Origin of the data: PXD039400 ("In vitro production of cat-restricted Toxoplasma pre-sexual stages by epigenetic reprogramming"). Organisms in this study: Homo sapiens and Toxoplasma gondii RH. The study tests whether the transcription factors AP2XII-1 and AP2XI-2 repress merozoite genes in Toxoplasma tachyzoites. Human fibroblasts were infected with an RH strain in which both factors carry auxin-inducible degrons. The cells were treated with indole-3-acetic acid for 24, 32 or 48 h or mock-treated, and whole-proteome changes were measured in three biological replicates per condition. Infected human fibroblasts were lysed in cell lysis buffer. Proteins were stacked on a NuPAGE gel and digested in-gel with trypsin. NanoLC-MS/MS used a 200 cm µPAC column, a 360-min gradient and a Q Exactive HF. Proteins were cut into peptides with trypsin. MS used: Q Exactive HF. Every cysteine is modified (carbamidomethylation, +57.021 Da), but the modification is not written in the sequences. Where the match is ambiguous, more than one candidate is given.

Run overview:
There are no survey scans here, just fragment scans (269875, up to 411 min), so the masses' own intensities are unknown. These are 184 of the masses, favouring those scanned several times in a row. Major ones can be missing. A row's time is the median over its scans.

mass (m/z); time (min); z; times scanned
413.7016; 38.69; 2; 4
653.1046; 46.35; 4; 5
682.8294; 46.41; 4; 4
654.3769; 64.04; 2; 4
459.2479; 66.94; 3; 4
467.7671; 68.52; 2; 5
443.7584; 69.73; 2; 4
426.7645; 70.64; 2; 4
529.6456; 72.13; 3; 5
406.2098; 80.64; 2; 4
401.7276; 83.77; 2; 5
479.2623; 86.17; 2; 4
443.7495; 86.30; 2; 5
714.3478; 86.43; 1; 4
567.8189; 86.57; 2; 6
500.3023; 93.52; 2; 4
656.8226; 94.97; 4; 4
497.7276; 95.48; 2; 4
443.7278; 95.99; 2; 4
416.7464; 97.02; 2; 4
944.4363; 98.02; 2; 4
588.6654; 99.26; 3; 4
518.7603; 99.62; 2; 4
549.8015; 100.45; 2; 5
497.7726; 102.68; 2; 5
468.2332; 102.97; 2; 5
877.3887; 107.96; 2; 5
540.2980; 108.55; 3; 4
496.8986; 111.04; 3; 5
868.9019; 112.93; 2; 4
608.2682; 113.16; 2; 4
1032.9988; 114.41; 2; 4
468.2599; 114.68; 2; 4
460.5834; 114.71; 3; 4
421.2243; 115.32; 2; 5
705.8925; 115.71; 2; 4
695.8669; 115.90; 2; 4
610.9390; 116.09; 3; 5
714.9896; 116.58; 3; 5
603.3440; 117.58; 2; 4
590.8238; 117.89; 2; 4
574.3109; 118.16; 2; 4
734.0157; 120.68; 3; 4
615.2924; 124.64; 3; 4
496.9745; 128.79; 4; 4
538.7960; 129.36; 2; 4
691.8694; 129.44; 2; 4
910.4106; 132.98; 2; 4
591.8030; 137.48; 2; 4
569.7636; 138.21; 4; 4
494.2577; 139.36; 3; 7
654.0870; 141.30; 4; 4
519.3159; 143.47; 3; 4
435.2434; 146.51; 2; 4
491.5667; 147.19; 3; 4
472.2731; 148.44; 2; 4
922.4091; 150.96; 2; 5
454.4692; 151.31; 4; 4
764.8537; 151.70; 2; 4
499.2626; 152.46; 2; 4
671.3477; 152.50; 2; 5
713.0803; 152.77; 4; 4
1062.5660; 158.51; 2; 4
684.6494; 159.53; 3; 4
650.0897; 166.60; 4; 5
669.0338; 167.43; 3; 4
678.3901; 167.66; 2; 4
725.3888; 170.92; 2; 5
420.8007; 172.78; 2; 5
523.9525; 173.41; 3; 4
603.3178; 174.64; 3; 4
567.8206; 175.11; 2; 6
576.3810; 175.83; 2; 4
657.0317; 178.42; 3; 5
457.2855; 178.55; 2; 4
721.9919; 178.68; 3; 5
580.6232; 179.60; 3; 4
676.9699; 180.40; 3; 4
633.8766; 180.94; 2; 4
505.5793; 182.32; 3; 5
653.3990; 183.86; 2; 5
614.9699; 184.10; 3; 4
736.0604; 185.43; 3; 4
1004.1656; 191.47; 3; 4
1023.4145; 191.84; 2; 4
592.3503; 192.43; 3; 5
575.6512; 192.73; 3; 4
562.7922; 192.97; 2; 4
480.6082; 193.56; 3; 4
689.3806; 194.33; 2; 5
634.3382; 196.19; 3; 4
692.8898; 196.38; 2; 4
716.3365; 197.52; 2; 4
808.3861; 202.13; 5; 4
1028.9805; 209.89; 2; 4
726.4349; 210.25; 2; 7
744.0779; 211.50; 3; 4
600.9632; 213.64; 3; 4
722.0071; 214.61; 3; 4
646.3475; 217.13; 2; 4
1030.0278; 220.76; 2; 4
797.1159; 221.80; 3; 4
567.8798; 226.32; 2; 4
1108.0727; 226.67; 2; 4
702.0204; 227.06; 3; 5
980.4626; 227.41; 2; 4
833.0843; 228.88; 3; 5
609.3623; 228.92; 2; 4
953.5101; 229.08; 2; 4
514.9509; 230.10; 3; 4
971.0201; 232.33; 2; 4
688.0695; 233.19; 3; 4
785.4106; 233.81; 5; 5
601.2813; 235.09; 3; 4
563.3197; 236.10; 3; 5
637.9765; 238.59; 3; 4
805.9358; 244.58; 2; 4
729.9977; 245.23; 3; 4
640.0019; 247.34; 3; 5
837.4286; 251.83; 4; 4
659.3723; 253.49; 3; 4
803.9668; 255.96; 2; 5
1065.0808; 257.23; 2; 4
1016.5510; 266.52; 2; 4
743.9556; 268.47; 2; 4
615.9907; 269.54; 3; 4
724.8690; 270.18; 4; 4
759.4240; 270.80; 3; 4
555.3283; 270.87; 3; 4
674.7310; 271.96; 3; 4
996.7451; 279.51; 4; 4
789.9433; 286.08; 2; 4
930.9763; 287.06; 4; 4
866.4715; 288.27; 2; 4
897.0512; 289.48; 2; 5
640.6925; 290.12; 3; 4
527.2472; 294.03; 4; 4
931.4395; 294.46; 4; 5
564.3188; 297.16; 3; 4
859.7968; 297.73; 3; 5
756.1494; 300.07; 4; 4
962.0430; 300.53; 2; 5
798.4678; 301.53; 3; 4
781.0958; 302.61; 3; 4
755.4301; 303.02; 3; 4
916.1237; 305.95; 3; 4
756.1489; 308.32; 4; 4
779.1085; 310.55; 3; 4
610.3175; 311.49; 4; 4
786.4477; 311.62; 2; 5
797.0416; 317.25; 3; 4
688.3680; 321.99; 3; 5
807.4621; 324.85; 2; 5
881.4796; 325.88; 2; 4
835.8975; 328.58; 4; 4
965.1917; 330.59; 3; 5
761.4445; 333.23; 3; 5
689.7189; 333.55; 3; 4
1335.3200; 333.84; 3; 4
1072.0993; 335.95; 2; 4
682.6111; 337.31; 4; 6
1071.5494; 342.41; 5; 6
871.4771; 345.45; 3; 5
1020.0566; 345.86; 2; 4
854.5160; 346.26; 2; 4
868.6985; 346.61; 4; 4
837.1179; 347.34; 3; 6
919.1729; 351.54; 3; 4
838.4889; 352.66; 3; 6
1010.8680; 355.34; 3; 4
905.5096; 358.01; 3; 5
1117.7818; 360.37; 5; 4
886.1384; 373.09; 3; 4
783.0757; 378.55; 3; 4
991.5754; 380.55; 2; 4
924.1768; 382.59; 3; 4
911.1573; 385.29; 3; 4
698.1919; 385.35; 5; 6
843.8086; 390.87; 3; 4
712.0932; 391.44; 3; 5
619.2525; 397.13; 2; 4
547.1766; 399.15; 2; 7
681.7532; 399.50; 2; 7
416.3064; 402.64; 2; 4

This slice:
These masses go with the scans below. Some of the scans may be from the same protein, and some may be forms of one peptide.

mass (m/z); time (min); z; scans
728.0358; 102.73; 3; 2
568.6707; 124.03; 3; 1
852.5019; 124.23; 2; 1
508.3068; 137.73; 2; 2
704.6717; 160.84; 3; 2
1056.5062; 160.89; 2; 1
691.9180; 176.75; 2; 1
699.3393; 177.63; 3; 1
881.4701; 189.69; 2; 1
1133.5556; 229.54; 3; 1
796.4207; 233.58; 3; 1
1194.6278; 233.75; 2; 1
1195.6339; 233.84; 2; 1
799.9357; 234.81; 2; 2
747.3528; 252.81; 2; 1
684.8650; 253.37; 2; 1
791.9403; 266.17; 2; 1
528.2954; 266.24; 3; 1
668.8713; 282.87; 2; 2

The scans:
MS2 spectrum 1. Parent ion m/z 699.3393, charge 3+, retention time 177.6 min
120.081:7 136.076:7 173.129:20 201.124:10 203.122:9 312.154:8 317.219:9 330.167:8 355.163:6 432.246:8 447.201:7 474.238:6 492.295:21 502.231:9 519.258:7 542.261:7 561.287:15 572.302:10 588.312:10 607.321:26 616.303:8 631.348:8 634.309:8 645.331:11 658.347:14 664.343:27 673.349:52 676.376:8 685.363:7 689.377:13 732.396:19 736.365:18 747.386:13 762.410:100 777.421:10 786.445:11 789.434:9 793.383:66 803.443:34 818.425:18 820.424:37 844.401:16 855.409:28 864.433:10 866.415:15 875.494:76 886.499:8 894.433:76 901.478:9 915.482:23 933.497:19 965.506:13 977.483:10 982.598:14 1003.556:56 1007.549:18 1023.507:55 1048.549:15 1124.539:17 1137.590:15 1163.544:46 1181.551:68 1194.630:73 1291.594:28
Peak annotations: 492.295 y4, 607.321 y5, 736.365 y6, 793.383 y7, 894.433 y8, 1124.539 y10, 1181.551 y11, 1163.544 y11-18, 1291.594 y12-18, 542.261 b5-18, 203.122 a2, 312.154 int(DTL-18), 330.167 int(DTL), 120.081 F immonium
Possible identities:
* MVDTLVQQGTETGEDFLGR (90%)

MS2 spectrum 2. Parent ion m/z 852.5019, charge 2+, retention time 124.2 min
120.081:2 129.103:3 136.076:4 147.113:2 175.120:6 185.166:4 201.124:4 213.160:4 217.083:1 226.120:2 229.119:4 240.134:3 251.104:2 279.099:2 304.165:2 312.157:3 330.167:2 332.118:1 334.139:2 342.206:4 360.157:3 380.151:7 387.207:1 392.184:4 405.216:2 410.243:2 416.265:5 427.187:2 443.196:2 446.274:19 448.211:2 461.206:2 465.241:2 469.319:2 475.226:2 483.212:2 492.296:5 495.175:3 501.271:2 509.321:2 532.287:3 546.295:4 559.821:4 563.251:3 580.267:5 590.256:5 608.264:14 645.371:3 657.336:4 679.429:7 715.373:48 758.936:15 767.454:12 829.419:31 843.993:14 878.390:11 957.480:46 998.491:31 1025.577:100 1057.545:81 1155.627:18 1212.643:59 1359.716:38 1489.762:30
Peak annotations: 175.120 y1, 416.265 y3, 1025.577 y9, 767.454 y14(2+), 410.243 b5, 679.429 b7, 758.936 y14-17(2+), 843.993 prec-17(2+), 240.134 int(PAA), 509.321 int(PAALR)
Possible identities:
* GLPAALRPGVVQELQR (90%)

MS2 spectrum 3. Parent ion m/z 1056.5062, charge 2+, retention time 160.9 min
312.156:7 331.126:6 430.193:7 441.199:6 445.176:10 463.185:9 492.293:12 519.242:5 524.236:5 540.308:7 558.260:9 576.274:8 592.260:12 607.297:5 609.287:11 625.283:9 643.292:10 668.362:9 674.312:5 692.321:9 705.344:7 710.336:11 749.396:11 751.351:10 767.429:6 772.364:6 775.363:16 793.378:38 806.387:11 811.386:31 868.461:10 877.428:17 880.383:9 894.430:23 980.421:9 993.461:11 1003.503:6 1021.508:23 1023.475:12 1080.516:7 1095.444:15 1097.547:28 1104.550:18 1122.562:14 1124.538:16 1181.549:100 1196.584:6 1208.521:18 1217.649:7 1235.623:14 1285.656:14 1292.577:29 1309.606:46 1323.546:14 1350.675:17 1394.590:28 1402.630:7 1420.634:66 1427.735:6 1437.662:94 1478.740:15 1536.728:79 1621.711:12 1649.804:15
Compared with scan 1, the neutral mass is about 16.00 Da heavier. The peaks in common include scan 1's y4, y7, y8, y10 and y11.
Peak annotations: 492.293 y4, 793.378 y7, 894.430 y8, 1023.475 y9, 1124.538 y10, 1181.549 y11, 1309.606 y12, 1437.662 y13, 1536.728 y14, 1649.804 y15, 463.185 b4, 576.274 b5, 775.363 y7-18, 1292.577 y12-17, 1420.634 y13-17, 710.336 y13-18(2+), 445.176 b4-18, 558.260 b5-18
Possible identities:
* M[Oxidation]VDTLVQQGTETGEDFLGR (99%)

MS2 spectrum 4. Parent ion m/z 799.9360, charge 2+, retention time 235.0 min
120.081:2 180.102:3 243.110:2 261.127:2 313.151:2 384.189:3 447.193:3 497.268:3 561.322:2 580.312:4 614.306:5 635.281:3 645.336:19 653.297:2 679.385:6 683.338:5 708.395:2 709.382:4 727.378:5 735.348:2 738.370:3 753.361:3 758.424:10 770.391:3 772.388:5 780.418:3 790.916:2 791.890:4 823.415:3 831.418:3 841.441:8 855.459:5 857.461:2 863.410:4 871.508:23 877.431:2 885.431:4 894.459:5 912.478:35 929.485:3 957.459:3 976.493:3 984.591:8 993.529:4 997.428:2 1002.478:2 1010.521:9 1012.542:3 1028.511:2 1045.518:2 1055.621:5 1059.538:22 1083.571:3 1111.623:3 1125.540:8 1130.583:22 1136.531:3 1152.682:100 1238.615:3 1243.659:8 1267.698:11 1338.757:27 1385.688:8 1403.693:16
Peak annotations: 645.336 y5, 758.424 y6, 871.508 y7, 984.591 y8, 1055.621 y9, 1152.682 y10, 1267.698 y11, 1338.757 y12, 261.127 b2, 447.193 b4, 841.441 b8, 120.081 F immonium
Possible identities:
* LM[Oxidation]ADPAILLPEFPR (99%)

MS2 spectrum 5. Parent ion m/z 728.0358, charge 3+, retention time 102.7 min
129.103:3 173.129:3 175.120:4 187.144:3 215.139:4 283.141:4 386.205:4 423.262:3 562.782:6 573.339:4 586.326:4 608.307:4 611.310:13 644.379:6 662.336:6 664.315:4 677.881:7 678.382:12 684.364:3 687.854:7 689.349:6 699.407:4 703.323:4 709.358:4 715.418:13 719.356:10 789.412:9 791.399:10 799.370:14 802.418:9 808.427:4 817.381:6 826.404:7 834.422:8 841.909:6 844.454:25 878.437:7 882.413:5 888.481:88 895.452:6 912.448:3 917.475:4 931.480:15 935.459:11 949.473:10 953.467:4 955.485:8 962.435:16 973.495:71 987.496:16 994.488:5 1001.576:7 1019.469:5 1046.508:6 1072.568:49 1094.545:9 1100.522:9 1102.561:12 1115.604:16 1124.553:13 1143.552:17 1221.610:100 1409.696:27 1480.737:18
Peak annotations: 423.262 y3, 586.326 y4, 699.407 y5, 987.496 y7, 1124.553 y8, 562.782 y8(2+), 1221.610 y9, 611.310 y9(2+), 1409.696 y11, 1480.737 y12, 791.399 y13(2+), 841.909 y14(2+), 215.139 b2, 129.103 y1-18, 684.364 b7-18, 187.144 a2
Possible identities:
* LTVDATTASTPHCQLYYLK (99%)

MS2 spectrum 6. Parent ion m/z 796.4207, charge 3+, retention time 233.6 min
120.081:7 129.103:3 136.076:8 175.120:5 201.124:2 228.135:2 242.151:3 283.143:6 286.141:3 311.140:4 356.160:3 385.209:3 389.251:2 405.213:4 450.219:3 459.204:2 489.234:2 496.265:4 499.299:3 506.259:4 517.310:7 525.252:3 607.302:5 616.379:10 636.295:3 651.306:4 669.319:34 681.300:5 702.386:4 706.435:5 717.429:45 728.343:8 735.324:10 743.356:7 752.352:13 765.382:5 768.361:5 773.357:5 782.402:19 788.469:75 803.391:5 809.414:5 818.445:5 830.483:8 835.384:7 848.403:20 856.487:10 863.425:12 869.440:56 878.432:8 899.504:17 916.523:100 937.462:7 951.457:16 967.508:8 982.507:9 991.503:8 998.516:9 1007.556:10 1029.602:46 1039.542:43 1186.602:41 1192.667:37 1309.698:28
Peak annotations: 175.120 y1, 389.251 y3, 517.310 y4, 616.379 y5, 717.429 y6, 788.469 y7, 916.523 y8, 1029.602 y9, 1192.667 y10, 818.445 y14(2+), 311.140 b2, 681.300 b6, 499.299 y4-18, 899.504 y8-17, 702.386 y12-18(2+), 848.403 b8-17, 283.143 a2, 201.124 int(TV), 228.135 int(VQ), 242.151 int(LQ), 405.213 int(QYL), 506.259 int(TQYL), 120.081 F immonium, 136.076 Y immonium
Possible identities:
* YFAGNQALTTQYLQATVQTLR (99%)

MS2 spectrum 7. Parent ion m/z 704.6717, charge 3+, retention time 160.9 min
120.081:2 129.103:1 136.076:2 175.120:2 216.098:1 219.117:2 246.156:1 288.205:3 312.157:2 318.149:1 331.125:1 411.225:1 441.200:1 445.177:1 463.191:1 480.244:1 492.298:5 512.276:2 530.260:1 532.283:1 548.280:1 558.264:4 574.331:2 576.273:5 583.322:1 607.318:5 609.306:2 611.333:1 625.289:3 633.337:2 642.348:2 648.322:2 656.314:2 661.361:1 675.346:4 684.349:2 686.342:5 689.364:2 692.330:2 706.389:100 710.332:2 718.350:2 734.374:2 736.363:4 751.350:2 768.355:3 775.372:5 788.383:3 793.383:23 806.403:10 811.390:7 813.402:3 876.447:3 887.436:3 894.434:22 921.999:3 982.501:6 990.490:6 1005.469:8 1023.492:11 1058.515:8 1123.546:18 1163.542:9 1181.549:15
The same neutral mass as scan 3, at another charge and at about the same time. The peaks in common include scan 3's b4, b5, y4, y7, y8, y9 and y11.
Peak annotations: 175.120 y1, 492.298 y4, 607.318 y5, 736.363 y6, 793.383 y7, 894.434 y8, 1023.492 y9, 1181.549 y11, 463.191 b4, 576.273 b5, 675.346 b6, 718.350 y6-18, 775.372 y7-18, 1005.469 y9-18, 1163.542 y11-18, 710.332 y13-18(2+), 445.177 b4-18, 512.276 b5-64, 558.264 b5-18, 219.117 a2, 548.280 a5, 120.081 F immonium
Possible identities:
* M[Oxidation]VDTLVQQGTETGEDFLGR (99%)

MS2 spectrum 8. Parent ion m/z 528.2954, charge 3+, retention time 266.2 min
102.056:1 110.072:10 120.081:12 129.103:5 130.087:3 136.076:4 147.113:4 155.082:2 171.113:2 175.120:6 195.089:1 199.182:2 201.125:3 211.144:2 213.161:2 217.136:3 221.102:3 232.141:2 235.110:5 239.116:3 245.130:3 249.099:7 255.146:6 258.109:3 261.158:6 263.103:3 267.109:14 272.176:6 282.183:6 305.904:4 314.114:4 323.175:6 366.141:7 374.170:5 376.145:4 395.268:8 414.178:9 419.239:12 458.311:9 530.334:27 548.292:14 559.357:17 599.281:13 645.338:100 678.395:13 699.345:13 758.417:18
Relative to scan 4, this peptide measures about 15.99 Da lighter. The peaks in common include scan 4's y5 and y6. Moved by the same mass: scan 4's b2 to 245.130.
Peak annotations: 175.120 y1, 272.176 y2, 419.239 y3, 548.292 y4, 645.338 y5, 323.175 y5(2+), 758.417 y6, 245.130 b2, 599.281 b6, 255.146 y2-17, 217.136 a2, 211.144 int(LP), 282.183 int(PAI), 374.170 int(PEF), 395.268 int(PAIL), 102.056 E immonium, 120.081 F immonium
Possible identities:
* LMADPAILLPEFPR (99%)

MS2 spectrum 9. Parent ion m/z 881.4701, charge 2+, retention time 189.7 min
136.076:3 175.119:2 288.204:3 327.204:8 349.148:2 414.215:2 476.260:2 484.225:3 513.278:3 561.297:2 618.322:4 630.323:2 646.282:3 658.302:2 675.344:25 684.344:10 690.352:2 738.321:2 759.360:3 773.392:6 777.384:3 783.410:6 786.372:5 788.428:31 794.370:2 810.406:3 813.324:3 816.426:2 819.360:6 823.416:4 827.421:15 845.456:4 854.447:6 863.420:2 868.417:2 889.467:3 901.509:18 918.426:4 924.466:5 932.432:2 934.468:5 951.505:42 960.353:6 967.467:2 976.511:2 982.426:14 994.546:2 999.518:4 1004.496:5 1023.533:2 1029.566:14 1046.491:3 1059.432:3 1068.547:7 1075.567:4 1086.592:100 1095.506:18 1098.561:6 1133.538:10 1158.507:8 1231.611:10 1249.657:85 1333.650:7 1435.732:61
Peak annotations: 175.119 y1, 288.204 y2, 618.322 y5, 675.344 y6, 788.428 y7, 901.509 y8, 1029.566 y9, 1086.592 y10, 1249.657 y11, 1435.732 y12, 327.204 b3, 513.278 b4, 773.392 y13-18(2+), 823.416 y14-17(2+), 349.148 int(YGQ), 414.215 int(VQW), 136.076 Y immonium
Possible identities:
* VVQWYGQILGSNELR (99%)
Probable co-eluting peptide: HSECGELM[Oxidation]VVPLYSSLPPAMQQR, 3+, precursor 882.42. Ions: 813.324 b7, 827.421 y7, 960.353 b8, 1059.432 b9

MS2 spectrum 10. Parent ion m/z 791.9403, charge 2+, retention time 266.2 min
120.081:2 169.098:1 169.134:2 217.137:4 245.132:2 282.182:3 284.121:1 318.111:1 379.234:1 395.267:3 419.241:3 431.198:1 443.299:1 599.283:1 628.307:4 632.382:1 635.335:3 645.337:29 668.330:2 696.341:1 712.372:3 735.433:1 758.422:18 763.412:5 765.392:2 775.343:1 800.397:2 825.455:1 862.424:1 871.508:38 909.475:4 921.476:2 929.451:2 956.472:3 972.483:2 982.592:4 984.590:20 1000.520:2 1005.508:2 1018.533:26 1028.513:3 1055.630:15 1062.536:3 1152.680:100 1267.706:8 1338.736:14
The same neutral mass as scan 8, in a different charge state and at about the same time. Recurring here: that scan's b2, b6, y3, y5 and y6.
Peak annotations: 419.241 y3, 645.337 y5, 758.422 y6, 871.508 y7, 984.590 y8, 1055.630 y9, 1152.680 y10, 1267.706 y11, 1338.736 y12, 245.132 b2, 431.198 b4, 599.283 b6, 712.372 b7, 825.455 b8, 628.307 y5-17, 217.137 a2, 169.098 int(PA), 282.182 int(PAI), 318.111 int(MAD), 395.267 int(PAIL), 120.081 F immonium
Possible identities:
* LMADPAILLPEFPR (99%)

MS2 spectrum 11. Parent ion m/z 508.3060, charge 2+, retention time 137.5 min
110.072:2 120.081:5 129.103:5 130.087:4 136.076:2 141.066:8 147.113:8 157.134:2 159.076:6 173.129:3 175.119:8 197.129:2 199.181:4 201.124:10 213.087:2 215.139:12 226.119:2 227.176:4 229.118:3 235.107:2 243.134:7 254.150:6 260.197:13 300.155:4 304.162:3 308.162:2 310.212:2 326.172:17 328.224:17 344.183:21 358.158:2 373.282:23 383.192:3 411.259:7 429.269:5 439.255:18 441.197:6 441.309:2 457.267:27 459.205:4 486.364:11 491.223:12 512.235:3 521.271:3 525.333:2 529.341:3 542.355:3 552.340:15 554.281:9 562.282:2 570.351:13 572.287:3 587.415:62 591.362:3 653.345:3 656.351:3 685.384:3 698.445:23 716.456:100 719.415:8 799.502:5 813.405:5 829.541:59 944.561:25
Peak annotations: 147.113 y1, 260.197 y2, 373.282 y3, 486.364 y4, 587.415 y5, 716.456 y6, 829.541 y7, 944.561 y8, 300.155 b3, 129.103 y1-18, 130.087 y1-17, 698.445 y6-18, 512.235 b5-18, 159.076 a2, 197.129 int(TI-18), 199.181 int(IL-28), 201.124 int(DL-28), 215.139 int(TI), 227.176 int(IL), 229.118 int(DL), 243.134 int(LE), 310.212 int(TIL-18), 326.172 int(LET-18), 328.224 int(TIL), 344.183 int(LET), 441.309 int(TILI), 457.267 int(LETI)
Possible identities:
* ADLETILIK (99%)

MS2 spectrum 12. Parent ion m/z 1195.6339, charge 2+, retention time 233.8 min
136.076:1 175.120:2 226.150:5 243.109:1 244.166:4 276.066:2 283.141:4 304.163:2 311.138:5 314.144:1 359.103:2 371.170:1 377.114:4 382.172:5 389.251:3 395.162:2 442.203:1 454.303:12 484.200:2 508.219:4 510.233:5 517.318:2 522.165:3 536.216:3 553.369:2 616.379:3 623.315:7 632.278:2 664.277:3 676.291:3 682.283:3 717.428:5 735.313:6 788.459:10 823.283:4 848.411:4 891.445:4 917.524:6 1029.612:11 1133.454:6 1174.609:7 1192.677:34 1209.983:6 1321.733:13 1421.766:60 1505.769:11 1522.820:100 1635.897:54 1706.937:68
Peak annotations: 175.120 y1, 389.251 y3, 517.318 y4, 616.379 y5, 717.428 y6, 788.459 y7, 1029.612 y9, 1192.677 y10, 1421.766 y12, 1522.820 y13, 1635.897 y14, 1706.937 y15, 311.138 b2, 382.172 b3, 1505.769 y13-17, 536.216 b5-17, 664.277 b6-17, 735.313 b7-17, 283.141 a2, 243.109 int(NQ), 314.144 int(NQA), 371.170 int(AGNQ), 136.076 Y immonium
Possible identities:
* YFAGNQALTTQYLQATVQTLR with an M+3 precursor (90%)
* YFAGN[Deamidated]QALTTQYLQATVQTLR with an M+2 precursor (5%)
Either deamidation, or the instrument picked a heavier isotope.

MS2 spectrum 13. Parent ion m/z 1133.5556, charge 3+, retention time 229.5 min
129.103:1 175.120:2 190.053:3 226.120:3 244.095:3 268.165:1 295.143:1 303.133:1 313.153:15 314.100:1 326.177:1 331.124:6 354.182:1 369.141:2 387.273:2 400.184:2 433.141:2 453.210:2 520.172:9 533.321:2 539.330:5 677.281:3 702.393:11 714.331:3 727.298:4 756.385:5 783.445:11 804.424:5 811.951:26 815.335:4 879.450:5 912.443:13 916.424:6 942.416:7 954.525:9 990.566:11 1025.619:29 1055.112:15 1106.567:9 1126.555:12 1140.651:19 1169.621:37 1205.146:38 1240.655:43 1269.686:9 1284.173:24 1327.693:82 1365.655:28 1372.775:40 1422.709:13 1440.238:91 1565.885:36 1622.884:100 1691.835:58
Peak annotations: 175.120 y1, 387.273 y3, 1025.619 y8, 1140.651 y9, 1269.686 y10, 1565.885 y13, 783.445 y13(2+), 1622.884 y14, 811.951 y14(2+), 954.525 y17(2+), 1169.621 y22(2+), 1205.146 y23(2+), 1240.655 y24(2+), 1284.173 y25(2+), 1327.693 y26(2+), 1440.238 y28(2+), 190.053 b1, 433.141 b3, 520.172 b4, 369.141 b3-64, 226.120 int(PQ), 244.095 int(QD), 268.165 int(IGP), 295.143 int(SPQ-18), 303.133 int(QSS), 313.153 int(SPQ), 331.124 int(QDS), 400.184 int(SPQS)
Possible identities:
* [Acetyl]-M[Oxidation]QDSPQSSAAACGAAATIGPAKEDHFLQLVLR (99%)

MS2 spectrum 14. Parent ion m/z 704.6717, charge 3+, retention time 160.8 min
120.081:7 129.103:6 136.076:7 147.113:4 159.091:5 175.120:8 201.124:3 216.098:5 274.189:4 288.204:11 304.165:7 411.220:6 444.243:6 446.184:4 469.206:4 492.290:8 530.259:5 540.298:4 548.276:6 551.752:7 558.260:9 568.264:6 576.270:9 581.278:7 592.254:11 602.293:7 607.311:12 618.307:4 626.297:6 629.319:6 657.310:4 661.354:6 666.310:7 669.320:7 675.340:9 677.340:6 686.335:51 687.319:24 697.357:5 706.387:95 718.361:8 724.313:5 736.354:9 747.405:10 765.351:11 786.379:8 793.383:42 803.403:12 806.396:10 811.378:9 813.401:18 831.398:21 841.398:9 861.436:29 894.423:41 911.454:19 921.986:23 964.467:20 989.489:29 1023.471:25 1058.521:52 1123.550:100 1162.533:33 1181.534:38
Same precursor as scan 7 and at about the same time. Recurring here: that scan's y1, y4, y5, y6, y7, y8, y9 and y11.
Peak annotations: 175.120 y1, 492.290 y4, 607.311 y5, 304.165 y5(2+), 736.354 y6, 793.383 y7, 894.423 y8, 1023.471 y9, 1181.534 y11, 576.270 b5, 675.340 b6, 803.403 b7, 718.361 y6-18, 558.260 b5-18, 786.379 b7-17, 548.276 a5, 120.081 F immonium
Possible identities:
* M[Oxidation]VDTLVQQGTETGEDFLGR (99%)

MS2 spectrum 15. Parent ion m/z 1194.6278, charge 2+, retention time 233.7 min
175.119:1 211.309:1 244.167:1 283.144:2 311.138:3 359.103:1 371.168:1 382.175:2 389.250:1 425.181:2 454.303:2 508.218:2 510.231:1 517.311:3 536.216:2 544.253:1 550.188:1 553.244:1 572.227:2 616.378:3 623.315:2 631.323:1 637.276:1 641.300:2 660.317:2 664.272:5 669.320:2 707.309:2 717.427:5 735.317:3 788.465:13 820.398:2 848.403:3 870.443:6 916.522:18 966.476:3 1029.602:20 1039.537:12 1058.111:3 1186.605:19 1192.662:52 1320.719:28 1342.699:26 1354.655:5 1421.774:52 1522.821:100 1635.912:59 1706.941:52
Peak annotations: 175.119 y1, 389.250 y3, 517.311 y4, 616.378 y5, 717.427 y6, 788.465 y7, 916.522 y8, 1029.602 y9, 1192.662 y10, 1320.719 y11, 1421.774 y12, 1522.821 y13, 1635.912 y14, 1706.941 y15, 311.138 b2, 382.175 b3, 553.244 b5, 966.476 b9, 536.216 b5-17, 664.272 b6-17, 735.317 b7-17, 848.403 b8-17, 283.144 a2, 371.168 int(AGNQ)
Possible identities:
* YFAGNQALTTQYLQATVQTLR with an M+1 precursor (99%)

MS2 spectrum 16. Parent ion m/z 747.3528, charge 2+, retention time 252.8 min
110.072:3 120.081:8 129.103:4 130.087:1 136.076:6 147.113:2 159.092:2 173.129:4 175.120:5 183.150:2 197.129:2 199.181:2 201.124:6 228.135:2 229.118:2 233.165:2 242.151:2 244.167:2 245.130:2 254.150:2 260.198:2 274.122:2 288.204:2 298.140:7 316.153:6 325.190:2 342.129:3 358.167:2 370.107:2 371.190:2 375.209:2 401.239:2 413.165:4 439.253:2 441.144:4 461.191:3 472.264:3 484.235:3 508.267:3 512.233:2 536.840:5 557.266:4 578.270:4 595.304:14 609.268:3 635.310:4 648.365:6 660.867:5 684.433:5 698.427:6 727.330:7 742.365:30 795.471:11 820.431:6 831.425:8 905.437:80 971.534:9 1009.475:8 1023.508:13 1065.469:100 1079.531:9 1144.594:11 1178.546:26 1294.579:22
Peak annotations: 175.120 y1, 288.204 y2, 595.304 y4, 905.437 y6, 1065.469 y7, 1178.546 y8, 201.124 b2, 316.153 b3, 298.140 b3-18, 173.129 a2, 229.118 int(DL), 274.122 int(LC), 120.081 F immonium, 136.076 Y immonium
Possible identities:
* LSDLCYFFCLR (99%)

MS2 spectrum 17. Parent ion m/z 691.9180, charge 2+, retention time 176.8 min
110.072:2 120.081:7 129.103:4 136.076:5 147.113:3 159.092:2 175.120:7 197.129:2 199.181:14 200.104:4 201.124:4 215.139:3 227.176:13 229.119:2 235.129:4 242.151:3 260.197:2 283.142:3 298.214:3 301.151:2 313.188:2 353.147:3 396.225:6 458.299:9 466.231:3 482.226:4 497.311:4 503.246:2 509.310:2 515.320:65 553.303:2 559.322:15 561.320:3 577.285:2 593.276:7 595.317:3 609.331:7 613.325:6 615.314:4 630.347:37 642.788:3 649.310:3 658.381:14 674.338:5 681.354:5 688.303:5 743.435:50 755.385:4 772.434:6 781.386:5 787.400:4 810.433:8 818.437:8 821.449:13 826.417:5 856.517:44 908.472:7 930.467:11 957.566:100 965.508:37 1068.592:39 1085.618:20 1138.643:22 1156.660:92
Peak annotations: 147.113 y1, 260.197 y2, 458.299 y4, 515.320 y5, 630.347 y6, 743.435 y7, 856.517 y8, 957.566 y9, 1085.618 y10, 1156.660 y11, 227.176 b2, 298.214 b3, 129.103 y1-18, 497.311 y5-18, 613.325 y6-17, 1068.592 y10-17, 1138.643 y11-18, 509.310 b5-18, 199.181 a2, 197.129 int(TL-18), 200.104 int(AQ), 201.124 int(LD-28), 215.139 int(TL), 229.119 int(LD), 283.142 int(AQT-18), 301.151 int(AQT), 313.188 int(LAQ)
Possible identities:
* LLAQTLLDGPTLK (99%)

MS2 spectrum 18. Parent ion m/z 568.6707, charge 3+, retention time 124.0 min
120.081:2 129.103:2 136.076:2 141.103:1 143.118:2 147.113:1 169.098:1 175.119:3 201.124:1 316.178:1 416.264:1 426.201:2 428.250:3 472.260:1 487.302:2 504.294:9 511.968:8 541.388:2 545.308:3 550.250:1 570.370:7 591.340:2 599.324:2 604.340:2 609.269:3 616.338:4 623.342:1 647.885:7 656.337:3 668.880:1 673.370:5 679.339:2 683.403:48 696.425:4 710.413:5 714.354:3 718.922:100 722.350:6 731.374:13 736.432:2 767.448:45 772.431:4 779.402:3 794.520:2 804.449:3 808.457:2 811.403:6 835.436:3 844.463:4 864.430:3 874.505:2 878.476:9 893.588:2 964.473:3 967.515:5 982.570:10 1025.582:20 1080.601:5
The same neutral mass as scan 2, in a different charge state and at about the same time. Shared peaks include that scan's y1, y3, y9 and y14(2+).
Peak annotations: 175.119 y1, 416.264 y3, 545.308 y4, 673.370 y5, 772.431 y6, 1025.582 y9, 591.340 y10(2+), 647.885 y11(2+), 683.403 y12(2+), 718.922 y13(2+), 767.448 y14(2+), 511.968 y14(3+), 656.337 y5-17, 504.294 y9-18(2+), 710.413 y13-17(2+), 143.118 a2, 141.103 int(PA-28), 169.098 int(PA)
Possible identities:
* GLPAALRPGVVQELQR (99%)

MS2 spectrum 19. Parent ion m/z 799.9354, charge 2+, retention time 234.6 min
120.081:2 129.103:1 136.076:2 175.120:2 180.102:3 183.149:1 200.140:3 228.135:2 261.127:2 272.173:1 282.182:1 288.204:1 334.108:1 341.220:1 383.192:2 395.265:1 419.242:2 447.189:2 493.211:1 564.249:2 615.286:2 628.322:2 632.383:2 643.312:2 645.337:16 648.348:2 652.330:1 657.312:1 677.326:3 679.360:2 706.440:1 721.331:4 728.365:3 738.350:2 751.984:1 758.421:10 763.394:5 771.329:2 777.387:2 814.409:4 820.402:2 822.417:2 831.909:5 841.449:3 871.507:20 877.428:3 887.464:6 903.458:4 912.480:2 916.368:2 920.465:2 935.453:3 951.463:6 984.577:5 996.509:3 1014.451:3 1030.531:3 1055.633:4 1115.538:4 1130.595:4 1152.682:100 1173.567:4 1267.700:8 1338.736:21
Same precursor as scan 4 and at about the same time. Shared peaks include scan 4's y5, y6, y7, y8, y9, y10, y11 and y12.
Peak annotations: 175.120 y1, 272.173 y2, 419.242 y3, 645.337 y5, 758.421 y6, 871.507 y7, 984.577 y8, 1055.633 y9, 1152.682 y10, 1267.700 y11, 1338.736 y12, 261.127 b2, 447.189 b4, 615.286 b6, 728.365 b7, 841.449 b8, 383.192 b4-64, 282.182 int(PAI), 334.108 int(M[Oxidation]AD), 395.265 int(PAIL), 120.081 F immonium
Possible identities:
* LM[Oxidation]ADPAILLPEFPR (99%)
Probable co-eluting peptide: NILWPLGLHCTGM[Oxidation]PILACADK, 3+, precursor 799.40. Ions: 228.135 b2, 341.220 b3, 493.211 y4, 564.249 y5, 677.326 y6, 887.464 y8

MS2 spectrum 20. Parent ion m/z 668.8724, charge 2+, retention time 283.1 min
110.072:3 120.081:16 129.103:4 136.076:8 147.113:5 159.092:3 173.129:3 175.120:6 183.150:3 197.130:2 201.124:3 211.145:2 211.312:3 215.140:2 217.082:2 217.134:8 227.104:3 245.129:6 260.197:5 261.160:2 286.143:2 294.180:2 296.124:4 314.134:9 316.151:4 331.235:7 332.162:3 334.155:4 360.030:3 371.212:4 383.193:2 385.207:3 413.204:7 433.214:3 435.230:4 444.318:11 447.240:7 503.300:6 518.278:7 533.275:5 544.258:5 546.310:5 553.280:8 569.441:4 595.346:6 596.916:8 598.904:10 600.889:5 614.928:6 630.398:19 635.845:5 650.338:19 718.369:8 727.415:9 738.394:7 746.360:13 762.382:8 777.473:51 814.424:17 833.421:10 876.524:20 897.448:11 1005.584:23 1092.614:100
Peak annotations: 147.113 y1, 260.197 y2, 331.235 y3, 444.318 y4, 630.398 y5, 777.473 y6, 876.524 y7, 1005.584 y8, 503.300 y8(2+), 1092.614 y9, 595.346 y10(2+), 245.129 b2, 332.162 b3, 129.103 y1-18, 217.134 a2, 217.082 int(SE), 296.124 int(PSE-18), 314.134 int(PSE), 316.151 int(SEV), 334.155 int(FW), 413.204 int(PSEV), 447.240 int(FWL), 518.278 int(FWLA), 546.310 int(VFWL), 120.081 F immonium, 159.092 W immonium
Possible identities:
* FPSEVFWLALK (99%)

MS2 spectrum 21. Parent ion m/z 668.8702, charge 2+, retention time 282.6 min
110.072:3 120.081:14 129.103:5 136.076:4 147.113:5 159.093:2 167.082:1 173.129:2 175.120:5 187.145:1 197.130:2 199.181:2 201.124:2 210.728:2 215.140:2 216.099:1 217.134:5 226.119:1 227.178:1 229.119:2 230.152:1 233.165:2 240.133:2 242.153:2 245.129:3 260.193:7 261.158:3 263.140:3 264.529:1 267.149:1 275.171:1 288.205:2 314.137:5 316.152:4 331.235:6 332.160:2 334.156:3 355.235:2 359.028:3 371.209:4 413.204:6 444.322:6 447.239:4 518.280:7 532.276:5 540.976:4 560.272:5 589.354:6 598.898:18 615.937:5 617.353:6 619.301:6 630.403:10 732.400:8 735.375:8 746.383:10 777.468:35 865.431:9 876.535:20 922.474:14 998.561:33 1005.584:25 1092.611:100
Same precursor as scan 20. The peaks in common include scan 20's y1, y3, y4, y5, y6, y7, y8 and y9.
Peak annotations: 147.113 y1, 331.235 y3, 444.322 y4, 630.403 y5, 777.468 y6, 876.535 y7, 1005.584 y8, 1092.611 y9, 245.129 b2, 332.160 b3, 560.272 b5, 129.103 y1-18, 217.134 a2, 532.276 a5, 201.124 int(EV-28), 229.119 int(EV), 314.137 int(PSE), 316.152 int(SEV), 334.156 int(FW), 371.209 int(WLA), 413.204 int(PSEV), 447.239 int(FWL), 518.280 int(FWLA), 120.081 F immonium, 159.093 W immonium
Possible identities:
* FPSEVFWLALK (99%)

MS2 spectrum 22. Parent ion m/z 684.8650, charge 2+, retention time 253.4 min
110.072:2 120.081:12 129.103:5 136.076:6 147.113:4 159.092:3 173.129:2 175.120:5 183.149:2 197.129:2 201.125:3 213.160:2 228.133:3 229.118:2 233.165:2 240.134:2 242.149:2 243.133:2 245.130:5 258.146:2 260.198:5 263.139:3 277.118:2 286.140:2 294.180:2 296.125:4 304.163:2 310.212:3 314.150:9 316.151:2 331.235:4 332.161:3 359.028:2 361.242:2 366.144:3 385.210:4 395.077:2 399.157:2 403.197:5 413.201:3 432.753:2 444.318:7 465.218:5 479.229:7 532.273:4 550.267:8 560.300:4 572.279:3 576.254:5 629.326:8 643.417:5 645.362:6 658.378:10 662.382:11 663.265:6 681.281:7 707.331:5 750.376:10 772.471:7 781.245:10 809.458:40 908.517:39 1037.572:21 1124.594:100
Relative to scan 20, the neutral mass is about 31.99 Da heavier. The peaks in common include scan 20's b2, b3, y1, y2, y3 and y4. Moved by the same mass: that scan's y5 to 662.382, y6 to 809.458, y7 to 908.517, y8 to 1037.572, y9 to 1124.594.
Peak annotations: 147.113 y1, 260.198 y2, 331.235 y3, 444.318 y4, 662.382 y5, 809.458 y6, 908.517 y7, 1037.572 y8, 1124.594 y9, 245.130 b2, 332.161 b3, 707.331 b6, 129.103 y1-18, 645.362 y5-17, 314.150 b3-18, 304.163 a3, 201.125 int(EV-28), 229.118 int(EV), 316.151 int(SEV), 366.144 int(FW[Dioxidation]), 403.197 int(W[Dioxidation]LA), 413.201 int(PSEV), 479.229 int(FW[Dioxidation]L), 550.267 int(FW[Dioxidation]LA), 120.081 F immonium, 159.092 W immonium
Possible identities:
* FPSEVFW[Dioxidation]LALK (90%)

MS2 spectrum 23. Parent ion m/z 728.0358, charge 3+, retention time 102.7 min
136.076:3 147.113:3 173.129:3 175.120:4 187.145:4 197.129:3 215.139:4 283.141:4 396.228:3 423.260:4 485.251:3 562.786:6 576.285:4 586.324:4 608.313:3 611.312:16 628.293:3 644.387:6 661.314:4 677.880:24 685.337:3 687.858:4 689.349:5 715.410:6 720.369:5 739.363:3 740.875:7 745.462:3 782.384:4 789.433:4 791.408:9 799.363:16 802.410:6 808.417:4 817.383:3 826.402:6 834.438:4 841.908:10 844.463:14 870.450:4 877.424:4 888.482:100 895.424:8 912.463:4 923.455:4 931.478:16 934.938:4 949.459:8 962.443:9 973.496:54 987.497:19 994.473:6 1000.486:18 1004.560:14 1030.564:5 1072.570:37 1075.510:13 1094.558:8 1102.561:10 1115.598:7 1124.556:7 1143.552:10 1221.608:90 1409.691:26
The same precursor as scan 5 and at about the same time. Recurring here: scan 5's y4, y7, y8, y8(2+), y9, y9(2+), y11 and y14(2+).
Peak annotations: 147.113 y1, 423.260 y3, 586.324 y4, 987.497 y7, 1124.556 y8, 562.786 y8(2+), 1221.608 y9, 611.312 y9(2+), 1409.691 y11, 740.875 y12(2+), 841.908 y14(2+), 877.424 y15(2+), 934.938 y16(2+), 215.139 b2, 782.384 y13-18(2+), 197.129 b2-18, 187.145 a2, 136.076 Y immonium
Possible identities:
* LTVDATTASTPHCQLYYLK (99%)

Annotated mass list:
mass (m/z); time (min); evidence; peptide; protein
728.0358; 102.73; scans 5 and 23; LTVDATTASTPHCQLYYLK; RING-type E3 ubiquitin transferase (A0A7J6K7R6)
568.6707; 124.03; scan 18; GLPAALRPGVVQELQR; RING-type E3 ubiquitin transferase (A0A7J6K7R6)
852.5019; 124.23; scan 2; GLPAALRPGVVQELQR; RING-type E3 ubiquitin transferase (A0A7J6K7R6)
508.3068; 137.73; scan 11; ADLETILIK; RING-type E3 ubiquitin transferase (A0A7J6K7R6)
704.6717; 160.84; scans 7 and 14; M[Oxidation]VDTLVQQGTETGEDFLGR; RING-type E3 ubiquitin transferase (A0A7J6K7R6)
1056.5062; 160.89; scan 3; M[Oxidation]VDTLVQQGTETGEDFLGR; RING-type E3 ubiquitin transferase (A0A7J6K7R6)
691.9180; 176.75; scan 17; LLAQTLLDGPTLK; RING-type E3 ubiquitin transferase (A0A7J6K7R6)
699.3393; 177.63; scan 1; MVDTLVQQGTETGEDFLGR; RING-type E3 ubiquitin transferase (A0A7J6K7R6)
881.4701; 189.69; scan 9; VVQWYGQILGSNELR; RING-type E3 ubiquitin transferase (A0A7J6K7R6)
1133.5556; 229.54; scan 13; [Acetyl]-M[Oxidation]QDSPQSSAAACGAAATIGPAKEDHFLQLVLR; RING-type E3 ubiquitin transferase (A0A7J6K7R6)
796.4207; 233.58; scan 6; YFAGNQALTTQYLQATVQTLR; RING-type E3 ubiquitin transferase (A0A7J6K7R6)
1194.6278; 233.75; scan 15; YFAGNQALTTQYLQATVQTLR with an M+1 precursor; RING-type E3 ubiquitin transferase (A0A7J6K7R6)
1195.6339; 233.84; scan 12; YFAGNQALTTQYLQATVQTLR with an M+3 precursor; RING-type E3 ubiquitin transferase (A0A7J6K7R6)
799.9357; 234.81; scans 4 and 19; LM[Oxidation]ADPAILLPEFPR; RING-type E3 ubiquitin transferase (A0A7J6K7R6)
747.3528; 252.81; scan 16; LSDLCYFFCLR; RING-type E3 ubiquitin transferase (A0A7J6K7R6)
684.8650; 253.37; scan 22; FPSEVFW[Dioxidation]LALK; RING-type E3 ubiquitin transferase (A0A7J6K7R6)
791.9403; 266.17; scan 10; LMADPAILLPEFPR; RING-type E3 ubiquitin transferase (A0A7J6K7R6)
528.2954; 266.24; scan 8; LMADPAILLPEFPR; RING-type E3 ubiquitin transferase (A0A7J6K7R6)
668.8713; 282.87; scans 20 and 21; FPSEVFWLALK; RING-type E3 ubiquitin transferase (A0A7J6K7R6)

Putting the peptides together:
- Scans 1, 2, 3, 4, 5, 6, 7, 8, 9, 10, 11, 12, 13, 14, 15, 16, 17, 18, 19, 20, 21, 22 and 23: 11 peptides of RING-type E3 ubiquitin transferase (TGRH88_032910, A0A7J6K7R6, Toxoplasma gondii). These scans cover residues 1-51, 69-77, 109-124, 171-189, 230-243, 263-275, 286-306, 334-348, 404-414 and 457-467 of its 1089 residues.